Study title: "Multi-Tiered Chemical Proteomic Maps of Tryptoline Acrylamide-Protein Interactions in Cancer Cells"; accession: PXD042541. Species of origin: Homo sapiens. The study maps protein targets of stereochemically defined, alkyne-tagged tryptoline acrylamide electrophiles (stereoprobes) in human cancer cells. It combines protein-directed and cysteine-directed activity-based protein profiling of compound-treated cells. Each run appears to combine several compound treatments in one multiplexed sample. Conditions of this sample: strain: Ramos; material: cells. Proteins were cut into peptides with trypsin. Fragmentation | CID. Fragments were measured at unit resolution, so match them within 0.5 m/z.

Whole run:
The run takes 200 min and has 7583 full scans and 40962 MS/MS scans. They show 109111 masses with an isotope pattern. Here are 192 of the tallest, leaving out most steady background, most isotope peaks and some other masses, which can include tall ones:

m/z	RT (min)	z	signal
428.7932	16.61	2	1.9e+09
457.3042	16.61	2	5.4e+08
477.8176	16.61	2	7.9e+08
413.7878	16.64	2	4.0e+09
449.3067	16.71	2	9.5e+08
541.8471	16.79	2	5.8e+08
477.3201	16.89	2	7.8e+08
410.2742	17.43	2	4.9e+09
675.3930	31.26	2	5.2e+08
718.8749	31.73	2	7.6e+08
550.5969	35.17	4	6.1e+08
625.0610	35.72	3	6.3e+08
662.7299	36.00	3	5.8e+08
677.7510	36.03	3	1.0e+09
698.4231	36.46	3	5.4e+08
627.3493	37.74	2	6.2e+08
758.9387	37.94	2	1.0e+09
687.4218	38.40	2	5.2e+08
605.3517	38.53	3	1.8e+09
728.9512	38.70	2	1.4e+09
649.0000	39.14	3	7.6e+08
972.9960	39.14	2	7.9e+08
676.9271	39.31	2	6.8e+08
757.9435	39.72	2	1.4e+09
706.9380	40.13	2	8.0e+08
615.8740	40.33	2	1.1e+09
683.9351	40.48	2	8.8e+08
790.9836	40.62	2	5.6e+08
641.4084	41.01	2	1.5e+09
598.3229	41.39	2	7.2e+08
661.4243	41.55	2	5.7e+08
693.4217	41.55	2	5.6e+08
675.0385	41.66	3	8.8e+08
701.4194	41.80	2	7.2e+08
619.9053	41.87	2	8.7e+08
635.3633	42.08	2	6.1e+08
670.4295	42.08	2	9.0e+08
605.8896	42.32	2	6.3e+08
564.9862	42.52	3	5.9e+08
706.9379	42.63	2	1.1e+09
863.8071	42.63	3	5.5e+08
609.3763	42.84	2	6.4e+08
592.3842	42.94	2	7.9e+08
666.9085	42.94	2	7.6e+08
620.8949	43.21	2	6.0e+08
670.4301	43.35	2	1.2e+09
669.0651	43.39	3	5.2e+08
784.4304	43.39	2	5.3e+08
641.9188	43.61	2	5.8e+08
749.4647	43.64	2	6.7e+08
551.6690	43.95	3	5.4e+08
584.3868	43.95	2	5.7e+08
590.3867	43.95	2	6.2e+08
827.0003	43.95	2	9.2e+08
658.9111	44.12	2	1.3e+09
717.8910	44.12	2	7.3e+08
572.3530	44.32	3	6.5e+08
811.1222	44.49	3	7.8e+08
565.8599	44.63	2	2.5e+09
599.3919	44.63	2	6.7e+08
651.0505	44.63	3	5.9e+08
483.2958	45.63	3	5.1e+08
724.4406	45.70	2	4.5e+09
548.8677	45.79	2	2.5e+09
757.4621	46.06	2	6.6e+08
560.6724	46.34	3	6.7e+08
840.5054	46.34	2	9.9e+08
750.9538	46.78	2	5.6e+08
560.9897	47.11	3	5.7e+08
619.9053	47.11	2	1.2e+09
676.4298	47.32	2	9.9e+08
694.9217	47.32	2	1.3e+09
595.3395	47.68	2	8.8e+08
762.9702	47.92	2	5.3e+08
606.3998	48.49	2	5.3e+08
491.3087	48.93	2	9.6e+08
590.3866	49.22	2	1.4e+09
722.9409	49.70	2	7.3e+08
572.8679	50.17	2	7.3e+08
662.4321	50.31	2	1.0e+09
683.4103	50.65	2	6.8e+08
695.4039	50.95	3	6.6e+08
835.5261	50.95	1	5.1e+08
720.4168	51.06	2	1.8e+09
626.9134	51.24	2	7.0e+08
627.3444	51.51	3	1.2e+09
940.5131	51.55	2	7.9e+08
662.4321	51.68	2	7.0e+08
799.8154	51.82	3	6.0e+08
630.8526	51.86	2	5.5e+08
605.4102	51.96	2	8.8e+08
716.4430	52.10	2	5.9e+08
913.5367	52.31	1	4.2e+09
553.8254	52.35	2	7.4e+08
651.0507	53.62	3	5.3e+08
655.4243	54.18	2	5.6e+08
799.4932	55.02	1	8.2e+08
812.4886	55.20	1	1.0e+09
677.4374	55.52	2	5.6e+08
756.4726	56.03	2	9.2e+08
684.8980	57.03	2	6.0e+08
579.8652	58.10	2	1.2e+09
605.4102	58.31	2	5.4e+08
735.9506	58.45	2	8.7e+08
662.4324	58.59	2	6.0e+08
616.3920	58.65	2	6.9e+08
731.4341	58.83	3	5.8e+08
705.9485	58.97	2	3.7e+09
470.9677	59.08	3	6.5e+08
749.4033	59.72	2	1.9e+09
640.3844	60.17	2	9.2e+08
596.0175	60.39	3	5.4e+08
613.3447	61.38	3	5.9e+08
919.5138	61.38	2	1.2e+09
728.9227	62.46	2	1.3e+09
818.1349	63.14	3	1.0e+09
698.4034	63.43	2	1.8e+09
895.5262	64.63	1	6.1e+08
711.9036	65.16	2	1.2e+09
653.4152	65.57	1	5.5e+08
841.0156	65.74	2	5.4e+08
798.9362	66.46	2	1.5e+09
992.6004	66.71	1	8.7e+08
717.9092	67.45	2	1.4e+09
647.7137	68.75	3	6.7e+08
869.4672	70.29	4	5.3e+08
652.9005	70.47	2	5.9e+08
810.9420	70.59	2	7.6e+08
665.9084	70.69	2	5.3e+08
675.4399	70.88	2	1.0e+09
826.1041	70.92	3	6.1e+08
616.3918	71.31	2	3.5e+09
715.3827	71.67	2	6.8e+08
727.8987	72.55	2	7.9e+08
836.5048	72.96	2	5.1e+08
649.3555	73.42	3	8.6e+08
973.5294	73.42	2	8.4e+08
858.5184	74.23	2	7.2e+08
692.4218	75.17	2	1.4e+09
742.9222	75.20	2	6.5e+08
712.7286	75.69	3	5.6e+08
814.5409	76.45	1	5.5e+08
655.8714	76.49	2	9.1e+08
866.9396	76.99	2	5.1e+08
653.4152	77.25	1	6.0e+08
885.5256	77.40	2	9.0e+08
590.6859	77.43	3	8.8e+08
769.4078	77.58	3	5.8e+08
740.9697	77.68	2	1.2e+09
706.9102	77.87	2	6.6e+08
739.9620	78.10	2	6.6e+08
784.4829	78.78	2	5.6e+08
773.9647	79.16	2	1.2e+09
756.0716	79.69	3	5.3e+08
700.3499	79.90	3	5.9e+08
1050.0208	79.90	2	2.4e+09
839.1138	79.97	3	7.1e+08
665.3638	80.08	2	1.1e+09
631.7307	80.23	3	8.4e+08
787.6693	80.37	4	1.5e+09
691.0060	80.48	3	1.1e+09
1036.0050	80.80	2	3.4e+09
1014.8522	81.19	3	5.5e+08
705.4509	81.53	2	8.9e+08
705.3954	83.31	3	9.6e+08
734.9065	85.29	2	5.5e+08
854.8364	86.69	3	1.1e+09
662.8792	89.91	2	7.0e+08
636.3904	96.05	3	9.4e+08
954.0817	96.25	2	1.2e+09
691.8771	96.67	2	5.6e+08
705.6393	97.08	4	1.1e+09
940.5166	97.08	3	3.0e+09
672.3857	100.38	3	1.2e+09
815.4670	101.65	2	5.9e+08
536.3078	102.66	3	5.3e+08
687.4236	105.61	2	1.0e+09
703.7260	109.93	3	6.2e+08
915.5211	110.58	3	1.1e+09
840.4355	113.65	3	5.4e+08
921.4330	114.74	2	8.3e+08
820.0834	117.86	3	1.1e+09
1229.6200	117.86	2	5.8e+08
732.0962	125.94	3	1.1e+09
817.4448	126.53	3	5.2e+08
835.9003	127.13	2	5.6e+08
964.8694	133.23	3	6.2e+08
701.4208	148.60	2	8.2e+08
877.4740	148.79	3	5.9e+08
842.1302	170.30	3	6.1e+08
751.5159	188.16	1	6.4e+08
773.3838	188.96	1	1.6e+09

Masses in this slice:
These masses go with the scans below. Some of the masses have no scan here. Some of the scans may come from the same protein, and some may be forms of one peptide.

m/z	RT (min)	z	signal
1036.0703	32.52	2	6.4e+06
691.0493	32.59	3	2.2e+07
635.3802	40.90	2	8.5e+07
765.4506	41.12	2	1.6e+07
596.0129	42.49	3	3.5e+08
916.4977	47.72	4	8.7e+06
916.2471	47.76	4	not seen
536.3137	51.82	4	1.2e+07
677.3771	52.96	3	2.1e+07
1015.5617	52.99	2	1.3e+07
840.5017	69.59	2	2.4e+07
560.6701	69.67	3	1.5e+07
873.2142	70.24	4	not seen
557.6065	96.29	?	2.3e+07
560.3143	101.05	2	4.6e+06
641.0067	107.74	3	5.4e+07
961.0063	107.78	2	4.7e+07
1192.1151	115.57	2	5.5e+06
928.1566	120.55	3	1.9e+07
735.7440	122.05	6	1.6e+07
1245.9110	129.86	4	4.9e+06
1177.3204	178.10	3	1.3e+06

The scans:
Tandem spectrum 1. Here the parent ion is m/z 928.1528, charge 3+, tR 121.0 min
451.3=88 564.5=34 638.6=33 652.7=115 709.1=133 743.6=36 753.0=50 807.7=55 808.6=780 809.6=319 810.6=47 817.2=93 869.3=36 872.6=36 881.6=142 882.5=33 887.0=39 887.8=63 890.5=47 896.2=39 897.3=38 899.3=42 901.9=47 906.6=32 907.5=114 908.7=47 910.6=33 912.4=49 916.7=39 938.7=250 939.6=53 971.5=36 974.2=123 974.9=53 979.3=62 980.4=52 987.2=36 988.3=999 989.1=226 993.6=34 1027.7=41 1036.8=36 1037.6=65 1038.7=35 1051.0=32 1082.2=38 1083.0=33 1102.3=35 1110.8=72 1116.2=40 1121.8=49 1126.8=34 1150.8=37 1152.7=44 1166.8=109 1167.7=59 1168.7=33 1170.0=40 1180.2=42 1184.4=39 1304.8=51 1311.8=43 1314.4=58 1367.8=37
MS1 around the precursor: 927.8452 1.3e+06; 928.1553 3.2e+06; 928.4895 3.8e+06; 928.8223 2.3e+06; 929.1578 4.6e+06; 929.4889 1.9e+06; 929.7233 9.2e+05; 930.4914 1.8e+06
Ranking: {"[+304.2071]-SGTWWDEHLSEENVPFIK[+304.2071]": 0.99}
From: Large ribosomal subunit protein uL3m (MRPL3, P09001)
Explained peaks:
  451.3 y1
  564.5 y2
  652.7 b8(2+)
  709.1 b9(2+)
  808.6 y4
  809.6 y4 iso1
  817.2 b11(2+)
  881.6 b12(2+)
  907.5 y5
  908.7 y5 iso1
  938.7 b13(2+)
  988.3 b14(2+)
  1036.8 b15(2+)
  1037.6 b6
  1038.7 b6 iso1
  1150.8 y7
  1166.8 b17(2+)

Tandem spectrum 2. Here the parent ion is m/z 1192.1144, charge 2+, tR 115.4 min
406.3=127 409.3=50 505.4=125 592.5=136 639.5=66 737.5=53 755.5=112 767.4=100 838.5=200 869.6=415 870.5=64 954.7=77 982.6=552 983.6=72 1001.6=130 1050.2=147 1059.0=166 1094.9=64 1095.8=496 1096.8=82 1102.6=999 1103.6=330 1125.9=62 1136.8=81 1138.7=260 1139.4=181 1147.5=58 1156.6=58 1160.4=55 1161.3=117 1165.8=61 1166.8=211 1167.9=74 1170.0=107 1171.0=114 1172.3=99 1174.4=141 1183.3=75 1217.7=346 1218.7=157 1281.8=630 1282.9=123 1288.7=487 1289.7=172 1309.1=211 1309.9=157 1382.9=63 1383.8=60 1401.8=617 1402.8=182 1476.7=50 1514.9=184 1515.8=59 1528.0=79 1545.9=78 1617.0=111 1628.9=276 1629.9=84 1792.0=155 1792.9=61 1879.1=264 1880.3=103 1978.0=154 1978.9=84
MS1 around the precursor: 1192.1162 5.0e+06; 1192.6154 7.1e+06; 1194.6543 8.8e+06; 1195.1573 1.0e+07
Ranking: {"[+304.2071]-TVSYNILADTYAQTEFSR": 0.99}
From: 2',5'-phosphodiesterase 12 (PDE12, Q6L8Q7)
Explained peaks:
  406.3 b1
  409.3 y3
  505.4 b2
  592.5 b3
  639.5 y5
  737.5 b4-H2O
  755.5 b4
  767.4 y6
  838.5 y7
  869.6 b5
  870.5 b5 iso1
  954.7 a6
  982.6 b6
  1001.6 y8
  1095.8 b7
  1096.8 b7 iso1
  1102.6 y9
  1103.6 y9 iso1
  1166.8 b8
  1167.9 b8 iso1
  1183.3 prec-H2O(2+)
  1217.7 y10
  1218.7 y10 iso1
  1281.8 b9
  1282.9 b9 iso1
  1288.7 y11
  1289.7 y11 iso1
  1382.9 b10
  1401.8 y12
  1402.8 y12 iso1
  1514.9 y13
  1515.8 y13 iso1
  1528.0 b11-H2O
  1545.9 b11
  1617.0 b12
  1628.9 y14
  1629.9 y14 iso1
  1792.0 y15
  1792.9 y15 iso1
  1879.1 y16
  1880.3 y16 iso1
  1978.0 y17
  1978.9 y17 iso1

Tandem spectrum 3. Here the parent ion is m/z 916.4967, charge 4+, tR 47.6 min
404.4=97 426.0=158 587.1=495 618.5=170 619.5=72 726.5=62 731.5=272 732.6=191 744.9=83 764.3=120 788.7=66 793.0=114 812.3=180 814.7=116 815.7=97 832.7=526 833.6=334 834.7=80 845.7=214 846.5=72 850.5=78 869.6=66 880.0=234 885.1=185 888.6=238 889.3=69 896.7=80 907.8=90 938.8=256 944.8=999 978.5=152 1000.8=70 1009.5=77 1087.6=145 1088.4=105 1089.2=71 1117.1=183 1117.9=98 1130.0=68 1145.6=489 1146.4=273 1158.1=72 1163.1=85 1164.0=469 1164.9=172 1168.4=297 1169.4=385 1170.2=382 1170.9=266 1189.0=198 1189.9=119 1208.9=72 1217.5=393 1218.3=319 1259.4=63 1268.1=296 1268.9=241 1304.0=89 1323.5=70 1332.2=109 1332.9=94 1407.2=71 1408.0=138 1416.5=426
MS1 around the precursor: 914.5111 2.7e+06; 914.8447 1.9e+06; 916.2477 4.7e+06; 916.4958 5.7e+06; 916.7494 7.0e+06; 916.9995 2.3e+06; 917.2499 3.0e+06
Ranking: {"[+304.2071]-VTLLTPAGATGSGGGTSGDSSK[+304.2071]GEDK[+304.2071]Q[+0.9840]DR": 0.65}
From: Regulator of nonsense transcripts 3B (UPF3B, Q9BZI7), if the peptide is right
Explained peaks:
  404.4 b1
  618.5 b3
  619.5 b3 iso1
  731.5 b4
  764.3 y17(3+) or b15-H2O(2+)
  812.3 y19(3+)
  814.7 b16-H2O(2+) or b5-H2O
  832.7 b5
  833.6 b5 iso1
  869.6 y21(3+)
  880.0 y10(2+)
  888.6 y22(3+)
  944.8 y24(3+)
  978.5 y25(3+)
  1000.8 b7
  1009.5 y13(2+)
  1087.6 y28(3+)
  1117.1 y16(2+)
  1145.6 y17(2+)
  1164.0 b28(3+)
  1189.0 y18(2+)
  1217.5 y19(2+)
  1268.1 y20(2+)
  1304.0 y21(2+)
  1332.2 y22(2+)
  1416.5 y24(2+)

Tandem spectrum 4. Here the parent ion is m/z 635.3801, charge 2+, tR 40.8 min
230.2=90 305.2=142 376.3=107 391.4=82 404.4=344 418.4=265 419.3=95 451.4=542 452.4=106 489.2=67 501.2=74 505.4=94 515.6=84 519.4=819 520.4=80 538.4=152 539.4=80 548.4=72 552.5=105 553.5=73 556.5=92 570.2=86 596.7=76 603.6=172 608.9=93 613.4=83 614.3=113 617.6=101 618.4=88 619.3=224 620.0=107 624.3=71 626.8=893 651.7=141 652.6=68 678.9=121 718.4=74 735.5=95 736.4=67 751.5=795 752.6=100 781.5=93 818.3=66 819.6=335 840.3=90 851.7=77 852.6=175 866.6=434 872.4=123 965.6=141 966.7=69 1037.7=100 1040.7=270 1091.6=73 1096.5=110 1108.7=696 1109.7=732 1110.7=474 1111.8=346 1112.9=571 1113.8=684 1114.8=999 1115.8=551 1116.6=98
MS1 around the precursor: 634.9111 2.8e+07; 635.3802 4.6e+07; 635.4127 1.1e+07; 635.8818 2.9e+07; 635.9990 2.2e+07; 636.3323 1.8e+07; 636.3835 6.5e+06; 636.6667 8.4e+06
Ranking: no confident match

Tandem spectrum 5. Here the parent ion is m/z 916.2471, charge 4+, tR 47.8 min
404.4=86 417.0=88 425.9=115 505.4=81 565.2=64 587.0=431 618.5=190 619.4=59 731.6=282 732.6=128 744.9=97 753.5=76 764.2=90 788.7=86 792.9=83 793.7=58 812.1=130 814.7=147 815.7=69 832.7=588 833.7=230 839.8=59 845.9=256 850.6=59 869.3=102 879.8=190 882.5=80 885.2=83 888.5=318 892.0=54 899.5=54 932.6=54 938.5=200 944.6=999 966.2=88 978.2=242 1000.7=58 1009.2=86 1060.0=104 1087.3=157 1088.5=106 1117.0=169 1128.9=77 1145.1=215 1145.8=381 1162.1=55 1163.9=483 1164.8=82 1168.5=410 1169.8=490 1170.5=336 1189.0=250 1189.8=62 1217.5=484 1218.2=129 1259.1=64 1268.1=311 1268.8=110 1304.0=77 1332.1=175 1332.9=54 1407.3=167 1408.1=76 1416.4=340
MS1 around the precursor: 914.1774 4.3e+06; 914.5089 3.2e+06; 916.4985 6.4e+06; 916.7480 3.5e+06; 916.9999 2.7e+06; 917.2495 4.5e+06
Ranking: {"[+304.2071]-VTLLTPAGATGSGGGTSGDSSK[+304.2071]GEDK[+304.2071]QDR": 0.99}
From: Regulator of nonsense transcripts 3B (UPF3B, Q9BZI7)
Explained peaks:
  404.4 b1
  417.0 b5(2+) or y4-H2O(2+)
  425.9 y4(2+)
  505.4 b2
  618.5 b3
  619.4 b3 iso1
  731.6 b4
  732.6 b4 iso1
  744.9 y16(3+) or b14(2+)
  764.2 b15-H2O(2+) or y17(3+)
  792.9 y18(3+) or y8(2+)
  812.1 y19(3+)
  814.7 b5-H2O or b16-H2O(2+)
  832.7 b5
  833.7 b5 iso1
  845.9 y20(3+)
  850.6 y4
  869.3 y21(3+)
  879.8 y10(2+)
  888.5 y22(3+)
  978.2 y25(3+)
  1000.7 b7
  1009.2 y13(2+)
  1060.0 y14(2+)
  1087.3 y28(3+)
  1117.0 y16(2+)
  1128.9 b9
  1145.1 y17(2+)
  1189.0 y18(2+)
  1217.5 y19(2+)
  1268.1 y20(2+)
  1268.8 b11-H2O
  1332.1 y22(2+)

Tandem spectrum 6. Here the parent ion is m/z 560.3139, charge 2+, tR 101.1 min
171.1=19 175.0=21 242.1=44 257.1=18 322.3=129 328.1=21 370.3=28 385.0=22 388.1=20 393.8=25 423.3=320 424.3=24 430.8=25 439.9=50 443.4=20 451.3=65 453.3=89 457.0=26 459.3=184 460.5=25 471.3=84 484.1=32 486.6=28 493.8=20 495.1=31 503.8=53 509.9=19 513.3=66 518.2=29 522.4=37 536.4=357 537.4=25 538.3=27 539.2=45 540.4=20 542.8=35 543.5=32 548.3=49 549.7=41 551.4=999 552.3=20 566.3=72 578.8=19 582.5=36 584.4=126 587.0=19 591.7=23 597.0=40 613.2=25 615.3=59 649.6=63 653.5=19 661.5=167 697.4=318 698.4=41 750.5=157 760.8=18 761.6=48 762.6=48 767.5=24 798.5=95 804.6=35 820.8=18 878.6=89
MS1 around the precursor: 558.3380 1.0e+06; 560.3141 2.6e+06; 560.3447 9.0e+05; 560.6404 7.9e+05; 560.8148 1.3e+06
Ranking: {"[+42.0106]-AGAQTLLTFR": 0.99}
From: Isoform 6 of Zinc finger protein 195 (ZNF195, O14628-6) (or a close relative)
Explained peaks:
  171.1 b2
  242.1 b3
  322.3 y2
  370.3 b4
  423.3 y3
  424.3 y3 iso1
  453.3 b5-H2O
  471.3 b5
  503.8 y9(2+)
  536.4 y4
  537.4 y4 iso1
  551.4 prec-H2O(2+)
  566.3 b6-H2O
  584.4 b6
  649.6 y5
  697.4 b7
  698.4 b7 iso1
  750.5 y6
  798.5 b8
  878.6 y7

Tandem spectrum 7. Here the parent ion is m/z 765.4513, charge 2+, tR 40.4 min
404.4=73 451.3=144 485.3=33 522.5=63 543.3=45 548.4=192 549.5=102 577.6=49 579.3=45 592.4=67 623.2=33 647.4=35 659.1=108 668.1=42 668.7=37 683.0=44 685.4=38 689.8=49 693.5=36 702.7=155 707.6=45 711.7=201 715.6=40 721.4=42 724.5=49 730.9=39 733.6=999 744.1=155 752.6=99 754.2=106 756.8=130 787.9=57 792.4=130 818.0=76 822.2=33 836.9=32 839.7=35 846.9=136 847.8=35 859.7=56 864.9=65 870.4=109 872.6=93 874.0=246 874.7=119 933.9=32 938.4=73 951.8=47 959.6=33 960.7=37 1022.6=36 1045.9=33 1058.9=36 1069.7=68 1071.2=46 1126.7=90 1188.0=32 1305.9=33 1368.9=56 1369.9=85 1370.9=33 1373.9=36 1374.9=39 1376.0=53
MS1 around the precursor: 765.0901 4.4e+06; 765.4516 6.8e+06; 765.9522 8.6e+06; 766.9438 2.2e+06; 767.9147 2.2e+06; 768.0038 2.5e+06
Ranking: {"[+304.2071]-VATAEAMTK[+304.2071]": 0.70}
From: BLOC-2 complex member HPS5 (HPS5, Q9UPZ3), if the peptide is right
Explained peaks:
  404.4 b1
  451.3 y1
  548.4 a3
  647.4 b4
  754.2 y4
  756.8 prec-H2O(2+)
  960.7 b7-H2O
  1126.7 y8

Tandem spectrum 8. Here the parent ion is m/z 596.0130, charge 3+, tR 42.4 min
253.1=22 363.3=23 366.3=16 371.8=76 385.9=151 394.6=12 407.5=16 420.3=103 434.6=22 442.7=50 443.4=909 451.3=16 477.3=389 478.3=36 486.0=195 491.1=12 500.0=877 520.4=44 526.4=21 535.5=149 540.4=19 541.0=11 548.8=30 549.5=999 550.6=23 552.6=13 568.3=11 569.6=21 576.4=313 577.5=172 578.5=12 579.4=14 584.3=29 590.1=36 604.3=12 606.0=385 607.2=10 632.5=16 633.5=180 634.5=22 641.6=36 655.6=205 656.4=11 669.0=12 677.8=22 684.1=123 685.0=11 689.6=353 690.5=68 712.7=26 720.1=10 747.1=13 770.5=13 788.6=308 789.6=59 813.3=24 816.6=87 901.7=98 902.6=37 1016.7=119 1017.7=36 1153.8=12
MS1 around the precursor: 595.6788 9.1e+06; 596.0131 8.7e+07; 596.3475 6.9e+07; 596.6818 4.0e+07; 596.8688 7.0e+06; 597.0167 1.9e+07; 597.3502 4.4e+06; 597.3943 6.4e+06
Ranking: {"[+304.2071]-SQIHDIVLVGGSTR": 0.99}
From: Heat shock cognate 71 kDa protein (HSPA8, P11142)
Explained peaks:
  363.3 y3
  385.9 b4(2+) or y8-H2O(2+)
  420.3 y4
  443.4 b5(2+)
  477.3 y5
  478.3 y5 iso1
  500.0 b6(2+)
  520.4 b2
  549.5 b7(2+)
  576.4 y6
  590.1 prec-H2O(3+)
  606.0 b8(2+)
  633.5 b3
  634.5 b3 iso1
  655.6 b9(2+)
  684.1 b10(2+)
  689.6 y7
  690.5 y7 iso1
  712.7 b11(2+)
  788.6 y8
  789.6 y8 iso1
  901.7 y9
  902.6 y9 iso1
  1016.7 y10
  1017.7 y10 iso1

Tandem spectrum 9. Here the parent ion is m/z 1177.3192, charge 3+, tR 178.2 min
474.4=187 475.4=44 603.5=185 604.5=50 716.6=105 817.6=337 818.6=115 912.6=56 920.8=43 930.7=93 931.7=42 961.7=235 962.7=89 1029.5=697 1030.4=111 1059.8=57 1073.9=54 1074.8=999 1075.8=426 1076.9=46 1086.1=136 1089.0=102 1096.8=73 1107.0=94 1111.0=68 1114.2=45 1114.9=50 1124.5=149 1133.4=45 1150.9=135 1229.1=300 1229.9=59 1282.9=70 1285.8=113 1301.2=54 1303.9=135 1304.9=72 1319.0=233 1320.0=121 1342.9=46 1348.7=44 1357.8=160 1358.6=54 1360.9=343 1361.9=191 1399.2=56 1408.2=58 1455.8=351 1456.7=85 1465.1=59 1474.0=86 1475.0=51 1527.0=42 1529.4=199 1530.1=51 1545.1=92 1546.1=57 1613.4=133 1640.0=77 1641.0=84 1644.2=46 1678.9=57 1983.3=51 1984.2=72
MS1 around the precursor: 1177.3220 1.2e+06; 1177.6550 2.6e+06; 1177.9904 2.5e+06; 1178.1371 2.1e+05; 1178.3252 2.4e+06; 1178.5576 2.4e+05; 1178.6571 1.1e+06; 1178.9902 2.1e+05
Ranking: {"[+304.2071]-AQVTSGLLPFPEVTLQALGEDEITLESVLR": 0.90}
From: Protein ELYS (AHCTF1, Q8WYP5)
Explained peaks:
  474.4 y4
  475.4 y4 iso1
  603.5 y5 or b3
  716.6 y6
  817.6 y7
  818.6 y7 iso1
  912.6 y8-H2O
  920.8 b15-H2O(2+)
  930.7 y8
  931.7 y8 iso1
  961.7 b7
  962.7 b7 iso1
  1029.5 b17(2+)
  1059.8 y9
  1074.8 b8
  1075.8 b8 iso1
  1086.1 b18(2+)
  1107.0 y20(2+)
  1114.2 b19(2+)
  1229.1 y22(2+)
  1303.9 y11
  1304.9 y11 iso1
  1319.0 b10
  1320.0 b10 iso1
  1342.9 y12-H2O
  1360.9 y12
  1361.9 y12 iso1
  1474.0 y13
  1475.0 y13 iso1
  1545.1 b12 or y14
  1644.2 b13

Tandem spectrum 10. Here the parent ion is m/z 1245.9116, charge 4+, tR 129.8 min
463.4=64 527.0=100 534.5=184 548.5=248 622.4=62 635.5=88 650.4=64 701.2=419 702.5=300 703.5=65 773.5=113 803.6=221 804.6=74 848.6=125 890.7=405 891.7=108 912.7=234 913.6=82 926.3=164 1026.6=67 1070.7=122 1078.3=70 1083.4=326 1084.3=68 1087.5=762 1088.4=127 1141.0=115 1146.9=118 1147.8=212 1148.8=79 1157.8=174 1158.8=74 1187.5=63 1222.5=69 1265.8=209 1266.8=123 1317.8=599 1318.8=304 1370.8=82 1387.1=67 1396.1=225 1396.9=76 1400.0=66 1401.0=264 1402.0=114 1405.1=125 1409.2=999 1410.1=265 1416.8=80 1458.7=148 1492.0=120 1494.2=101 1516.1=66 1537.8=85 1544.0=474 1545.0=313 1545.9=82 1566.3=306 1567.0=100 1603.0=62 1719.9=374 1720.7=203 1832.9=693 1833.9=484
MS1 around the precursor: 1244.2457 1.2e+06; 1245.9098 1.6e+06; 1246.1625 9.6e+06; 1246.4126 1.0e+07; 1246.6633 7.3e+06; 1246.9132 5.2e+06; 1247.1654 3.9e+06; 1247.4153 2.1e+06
Ranking: unknown

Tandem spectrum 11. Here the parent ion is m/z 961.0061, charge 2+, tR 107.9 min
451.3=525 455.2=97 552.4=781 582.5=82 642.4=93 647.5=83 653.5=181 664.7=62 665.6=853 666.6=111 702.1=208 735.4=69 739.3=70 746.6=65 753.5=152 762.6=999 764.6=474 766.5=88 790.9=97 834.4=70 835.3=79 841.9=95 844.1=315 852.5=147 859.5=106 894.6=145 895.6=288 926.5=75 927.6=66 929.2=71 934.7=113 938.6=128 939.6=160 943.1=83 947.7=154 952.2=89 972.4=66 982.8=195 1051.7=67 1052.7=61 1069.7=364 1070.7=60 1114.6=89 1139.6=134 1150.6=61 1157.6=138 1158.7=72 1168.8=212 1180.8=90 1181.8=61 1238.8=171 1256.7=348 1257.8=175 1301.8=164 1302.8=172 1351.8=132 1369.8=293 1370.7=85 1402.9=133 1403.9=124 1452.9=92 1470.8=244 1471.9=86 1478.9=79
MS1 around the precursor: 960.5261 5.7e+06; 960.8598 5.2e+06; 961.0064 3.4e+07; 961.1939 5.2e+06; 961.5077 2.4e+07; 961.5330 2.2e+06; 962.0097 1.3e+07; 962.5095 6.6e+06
Ranking: {"SFYPEEVSSMVLTK[+304.2071]": 0.99}
From: Heat shock cognate 71 kDa protein (HSPA8, P11142)
Explained peaks:
  451.3 y1
  552.4 y2
  647.5 y3-H2O
  665.6 y3
  666.6 y3 iso1
  735.4 b6-H2O
  746.6 y4-H2O
  753.5 b6
  762.6 y11(2+)
  764.6 y4
  834.4 b7-H2O
  844.1 y12(2+)
  852.5 b7
  895.6 y5
  939.6 b8
  952.2 prec-H2O(2+)
  982.8 y6
  1051.7 y7-H2O
  1069.7 y7
  1070.7 y7 iso1
  1139.6 b10-H2O
  1157.6 b10
  1158.7 b10 iso1
  1168.8 y8
  1256.7 b11
  1257.8 b11 iso1
  1351.8 b12-H2O
  1369.8 b12
  1370.7 b12 iso1
  1470.8 b13
  1471.9 b13 iso1

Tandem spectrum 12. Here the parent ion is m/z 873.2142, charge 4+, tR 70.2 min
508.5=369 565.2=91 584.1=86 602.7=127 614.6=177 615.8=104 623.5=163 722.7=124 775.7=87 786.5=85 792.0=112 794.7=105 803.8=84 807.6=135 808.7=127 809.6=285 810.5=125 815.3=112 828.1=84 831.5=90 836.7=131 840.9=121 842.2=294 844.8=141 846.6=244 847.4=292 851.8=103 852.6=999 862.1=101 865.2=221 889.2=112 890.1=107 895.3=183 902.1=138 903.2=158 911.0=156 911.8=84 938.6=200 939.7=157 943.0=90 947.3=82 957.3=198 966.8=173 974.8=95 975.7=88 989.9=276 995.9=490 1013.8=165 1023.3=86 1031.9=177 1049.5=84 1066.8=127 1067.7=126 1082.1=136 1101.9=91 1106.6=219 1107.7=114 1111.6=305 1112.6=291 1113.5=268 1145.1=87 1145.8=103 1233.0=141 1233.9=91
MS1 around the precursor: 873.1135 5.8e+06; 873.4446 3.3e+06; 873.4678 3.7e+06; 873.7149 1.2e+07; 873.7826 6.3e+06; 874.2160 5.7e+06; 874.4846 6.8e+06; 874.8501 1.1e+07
Ranking: unassigned

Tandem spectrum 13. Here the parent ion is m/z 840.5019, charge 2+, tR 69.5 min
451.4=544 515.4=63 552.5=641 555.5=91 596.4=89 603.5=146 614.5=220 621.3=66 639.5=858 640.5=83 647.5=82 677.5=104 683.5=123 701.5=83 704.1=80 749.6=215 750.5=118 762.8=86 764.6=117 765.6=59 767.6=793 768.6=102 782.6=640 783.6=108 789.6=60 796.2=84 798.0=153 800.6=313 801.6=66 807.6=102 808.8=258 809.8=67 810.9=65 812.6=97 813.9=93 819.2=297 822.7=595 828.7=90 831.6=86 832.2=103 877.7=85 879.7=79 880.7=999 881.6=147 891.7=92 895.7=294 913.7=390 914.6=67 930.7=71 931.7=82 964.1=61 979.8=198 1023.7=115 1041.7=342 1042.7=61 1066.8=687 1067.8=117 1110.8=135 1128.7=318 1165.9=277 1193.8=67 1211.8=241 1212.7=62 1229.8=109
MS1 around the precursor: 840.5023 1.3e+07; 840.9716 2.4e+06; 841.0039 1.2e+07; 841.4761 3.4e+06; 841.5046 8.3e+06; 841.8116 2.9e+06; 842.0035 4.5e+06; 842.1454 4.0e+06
Ranking: {"SSVLQVSVLQSTK[+304.2071]": 0.99}
From: 2',5'-phosphodiesterase 12 (PDE12, Q6L8Q7)
Explained peaks:
  451.4 y1
  515.4 b5
  552.5 y2
  596.4 b6-H2O
  614.5 b6
  639.5 y3
  640.5 y3 iso1
  647.5 y9(2+)
  683.5 b7-H2O
  701.5 b7
  704.1 y10(2+)
  749.6 y4-H2O
  767.6 y4
  768.6 y4 iso1
  782.6 b8-H2O
  783.6 b8-H2O iso1
  800.6 b8
  801.6 b8 iso1
  831.6 prec-H2O(2+)
  880.7 y5
  881.6 y5 iso1
  895.7 b9-H2O
  913.7 b9
  914.6 b9 iso1
  979.8 y6
  1023.7 b10-H2O
  1041.7 b10
  1042.7 b10 iso1
  1066.8 y7
  1067.8 y7 iso1
  1110.8 b11-H2O
  1128.7 b11
  1165.9 y8
  1211.8 b12-H2O
  1229.8 b12

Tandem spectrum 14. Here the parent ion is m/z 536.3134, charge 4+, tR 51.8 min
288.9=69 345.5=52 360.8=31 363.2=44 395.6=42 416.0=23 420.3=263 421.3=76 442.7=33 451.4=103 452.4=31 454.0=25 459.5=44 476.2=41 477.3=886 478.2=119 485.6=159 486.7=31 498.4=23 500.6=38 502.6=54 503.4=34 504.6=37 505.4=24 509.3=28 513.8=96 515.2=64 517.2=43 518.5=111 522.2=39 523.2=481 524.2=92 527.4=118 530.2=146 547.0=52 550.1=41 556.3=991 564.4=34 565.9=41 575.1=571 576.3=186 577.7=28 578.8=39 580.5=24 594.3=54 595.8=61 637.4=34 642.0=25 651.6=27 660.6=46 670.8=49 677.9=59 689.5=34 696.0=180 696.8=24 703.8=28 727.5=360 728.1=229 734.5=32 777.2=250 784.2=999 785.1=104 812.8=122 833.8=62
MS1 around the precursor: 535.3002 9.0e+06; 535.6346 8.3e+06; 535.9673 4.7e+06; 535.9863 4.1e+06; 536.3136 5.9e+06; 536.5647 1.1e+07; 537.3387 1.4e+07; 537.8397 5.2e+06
Against scan 8, this peptide measures about 356.21 Da heavier. Recurring here: scan 8's y3, y4 and y5. Shifted by that mass, divided by the ion's charge: that scan's b7(2+) to 727.5 (b10(2+) here), b8(2+) to 784.2 (b11(2+) here).
Ranking: {"LDK[+304.2071]SQIHDIVLVGGSTR": 0.99}
From: Heat shock cognate 71 kDa protein (HSPA8, P11142)
Explained peaks:
  363.2 y3
  420.3 y4
  421.3 y4 iso1
  451.4 y9(2+)
  477.3 y5
  478.2 y5 iso1
  485.6 b10(3+)
  523.2 b11(3+)
  556.3 b12(3+)
  575.1 b13(3+)
  727.5 b10(2+)
  784.2 b11(2+)

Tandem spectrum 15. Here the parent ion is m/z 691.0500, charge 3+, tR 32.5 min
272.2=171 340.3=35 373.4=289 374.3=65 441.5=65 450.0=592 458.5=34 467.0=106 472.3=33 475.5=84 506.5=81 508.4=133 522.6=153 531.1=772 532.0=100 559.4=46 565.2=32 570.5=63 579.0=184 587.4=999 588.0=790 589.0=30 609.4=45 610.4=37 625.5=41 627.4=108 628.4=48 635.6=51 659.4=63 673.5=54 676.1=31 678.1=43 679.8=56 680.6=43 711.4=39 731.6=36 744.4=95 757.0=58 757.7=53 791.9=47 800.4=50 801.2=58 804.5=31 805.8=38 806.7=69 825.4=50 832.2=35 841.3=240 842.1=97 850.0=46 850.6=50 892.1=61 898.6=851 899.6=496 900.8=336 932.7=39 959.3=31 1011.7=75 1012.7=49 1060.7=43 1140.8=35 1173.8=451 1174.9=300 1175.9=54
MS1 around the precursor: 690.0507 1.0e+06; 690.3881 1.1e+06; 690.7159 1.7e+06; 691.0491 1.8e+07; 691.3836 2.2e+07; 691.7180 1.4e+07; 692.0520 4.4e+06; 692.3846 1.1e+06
Ranking: {"[+304.2071]-GLSQNQQIPQNSVTPR": 0.99}
From: Protein ELYS (AHCTF1, Q8WYP5)
Explained peaks:
  272.2 y2
  373.4 y3
  374.3 y3 iso1
  450.0 y8(2+)
  467.0 b6(2+)
  475.5 b2
  506.5 y9(2+)
  531.1 b7(2+)
  559.4 y5
  570.5 y10(2+)
  587.4 b8(2+)
  804.5 b5
  841.3 b13-H2O(2+)
  898.6 y8
  899.6 y8 iso1
  932.7 b6
  1011.7 y9
  1012.7 y9 iso1
  1060.7 b7
  1173.8 b8
  1174.9 b8 iso1

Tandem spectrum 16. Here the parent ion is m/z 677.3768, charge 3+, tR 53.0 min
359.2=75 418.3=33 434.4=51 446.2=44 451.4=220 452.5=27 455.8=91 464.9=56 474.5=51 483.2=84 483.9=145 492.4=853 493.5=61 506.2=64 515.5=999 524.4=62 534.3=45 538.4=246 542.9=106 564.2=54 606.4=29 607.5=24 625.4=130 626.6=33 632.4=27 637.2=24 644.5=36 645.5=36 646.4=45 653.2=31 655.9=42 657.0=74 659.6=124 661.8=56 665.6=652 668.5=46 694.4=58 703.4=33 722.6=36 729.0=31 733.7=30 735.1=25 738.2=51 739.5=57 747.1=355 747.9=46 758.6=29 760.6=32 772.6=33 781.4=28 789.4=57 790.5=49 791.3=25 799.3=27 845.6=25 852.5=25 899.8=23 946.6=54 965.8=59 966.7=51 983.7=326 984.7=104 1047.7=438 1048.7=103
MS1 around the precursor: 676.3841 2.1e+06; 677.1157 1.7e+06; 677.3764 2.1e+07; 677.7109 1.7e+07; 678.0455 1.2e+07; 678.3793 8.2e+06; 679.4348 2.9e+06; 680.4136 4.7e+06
Ranking: {"[+304.2071]-EPINSTTPFNSSK[+304.2071]": 0.99}
From: Protein ELYS (AHCTF1, Q8WYP5)
Explained peaks:
  451.4 y1
  452.5 y1 iso1
  492.4 y6(2+)
  515.5 b7-H2O(2+)
  538.4 y2
  542.9 y7(2+)
  625.4 y3
  644.5 b3
  646.4 b9(2+)
  739.5 y4
  747.1 b11(2+)
  758.6 b4
  845.6 b5
  946.6 b6
  983.7 y6
  984.7 y6 iso1
  1047.7 b7
  1048.7 b7 iso1

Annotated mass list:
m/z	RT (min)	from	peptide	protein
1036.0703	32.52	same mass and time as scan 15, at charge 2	[+304.2071]-GLSQNQQIPQNSVTPR	AHCTF1
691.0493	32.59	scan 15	[+304.2071]-GLSQNQQIPQNSVTPR	AHCTF1
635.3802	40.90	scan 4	not assigned	-
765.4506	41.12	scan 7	[+304.2071]-VATAEAMTK[+304.2071] (uncertain)	HPS5, if the peptide is right
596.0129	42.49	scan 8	[+304.2071]-SQIHDIVLVGGSTR	HSPA8
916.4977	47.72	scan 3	[+304.2071]-VTLLTPAGATGSGGGTSGDSSK[+304.2071]GEDK[+304.2071]Q[+0.9840]DR (uncertain)	UPF3B, if the peptide is right
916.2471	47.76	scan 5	[+304.2071]-VTLLTPAGATGSGGGTSGDSSK[+304.2071]GEDK[+304.2071]QDR	UPF3B
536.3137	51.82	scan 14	LDK[+304.2071]SQIHDIVLVGGSTR	HSPA8
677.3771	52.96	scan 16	[+304.2071]-EPINSTTPFNSSK[+304.2071]	AHCTF1
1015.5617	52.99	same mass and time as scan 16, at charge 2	[+304.2071]-EPINSTTPFNSSK[+304.2071]	AHCTF1
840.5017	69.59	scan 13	SSVLQVSVLQSTK[+304.2071]	PDE12
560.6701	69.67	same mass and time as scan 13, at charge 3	SSVLQVSVLQSTK[+304.2071]	PDE12
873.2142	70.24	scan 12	not assigned	-
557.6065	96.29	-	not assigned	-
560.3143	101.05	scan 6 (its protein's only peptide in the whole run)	[+42.0106]-AGAQTLLTFR	ZNF195 (or a close relative) (rests on one peptide)
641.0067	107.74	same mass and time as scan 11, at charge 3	SFYPEEVSSMVLTK[+304.2071]	HSPA8
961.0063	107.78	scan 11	SFYPEEVSSMVLTK[+304.2071]	HSPA8
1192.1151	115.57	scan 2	[+304.2071]-TVSYNILADTYAQTEFSR	PDE12
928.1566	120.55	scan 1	[+304.2071]-SGTWWDEHLSEENVPFIK[+304.2071]	MRPL3
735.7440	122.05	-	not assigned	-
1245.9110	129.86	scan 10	not assigned	-
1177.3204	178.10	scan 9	[+304.2071]-AQVTSGLLPFPEVTLQALGEDEITLESVLR	AHCTF1

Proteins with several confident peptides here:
- Scans 2 and 13: 2 peptides of 2',5'-phosphodiesterase 12 (PDE12, Q6L8Q7). These scans cover residues 297-314 and 432-444 of its 609 residues.
- Scans 8, 11 and 14: 3 peptides of Heat shock cognate 71 kDa protein (HSPA8, P11142). These scans cover residues 113-126 and 326-342 of its 646 residues.
- Scans 9, 15 and 16: 3 peptides of Protein ELYS (AHCTF1, Q8WYP5). These scans cover residues 6-35, 1070-1082 and 1795-1810 of its 2266 residues.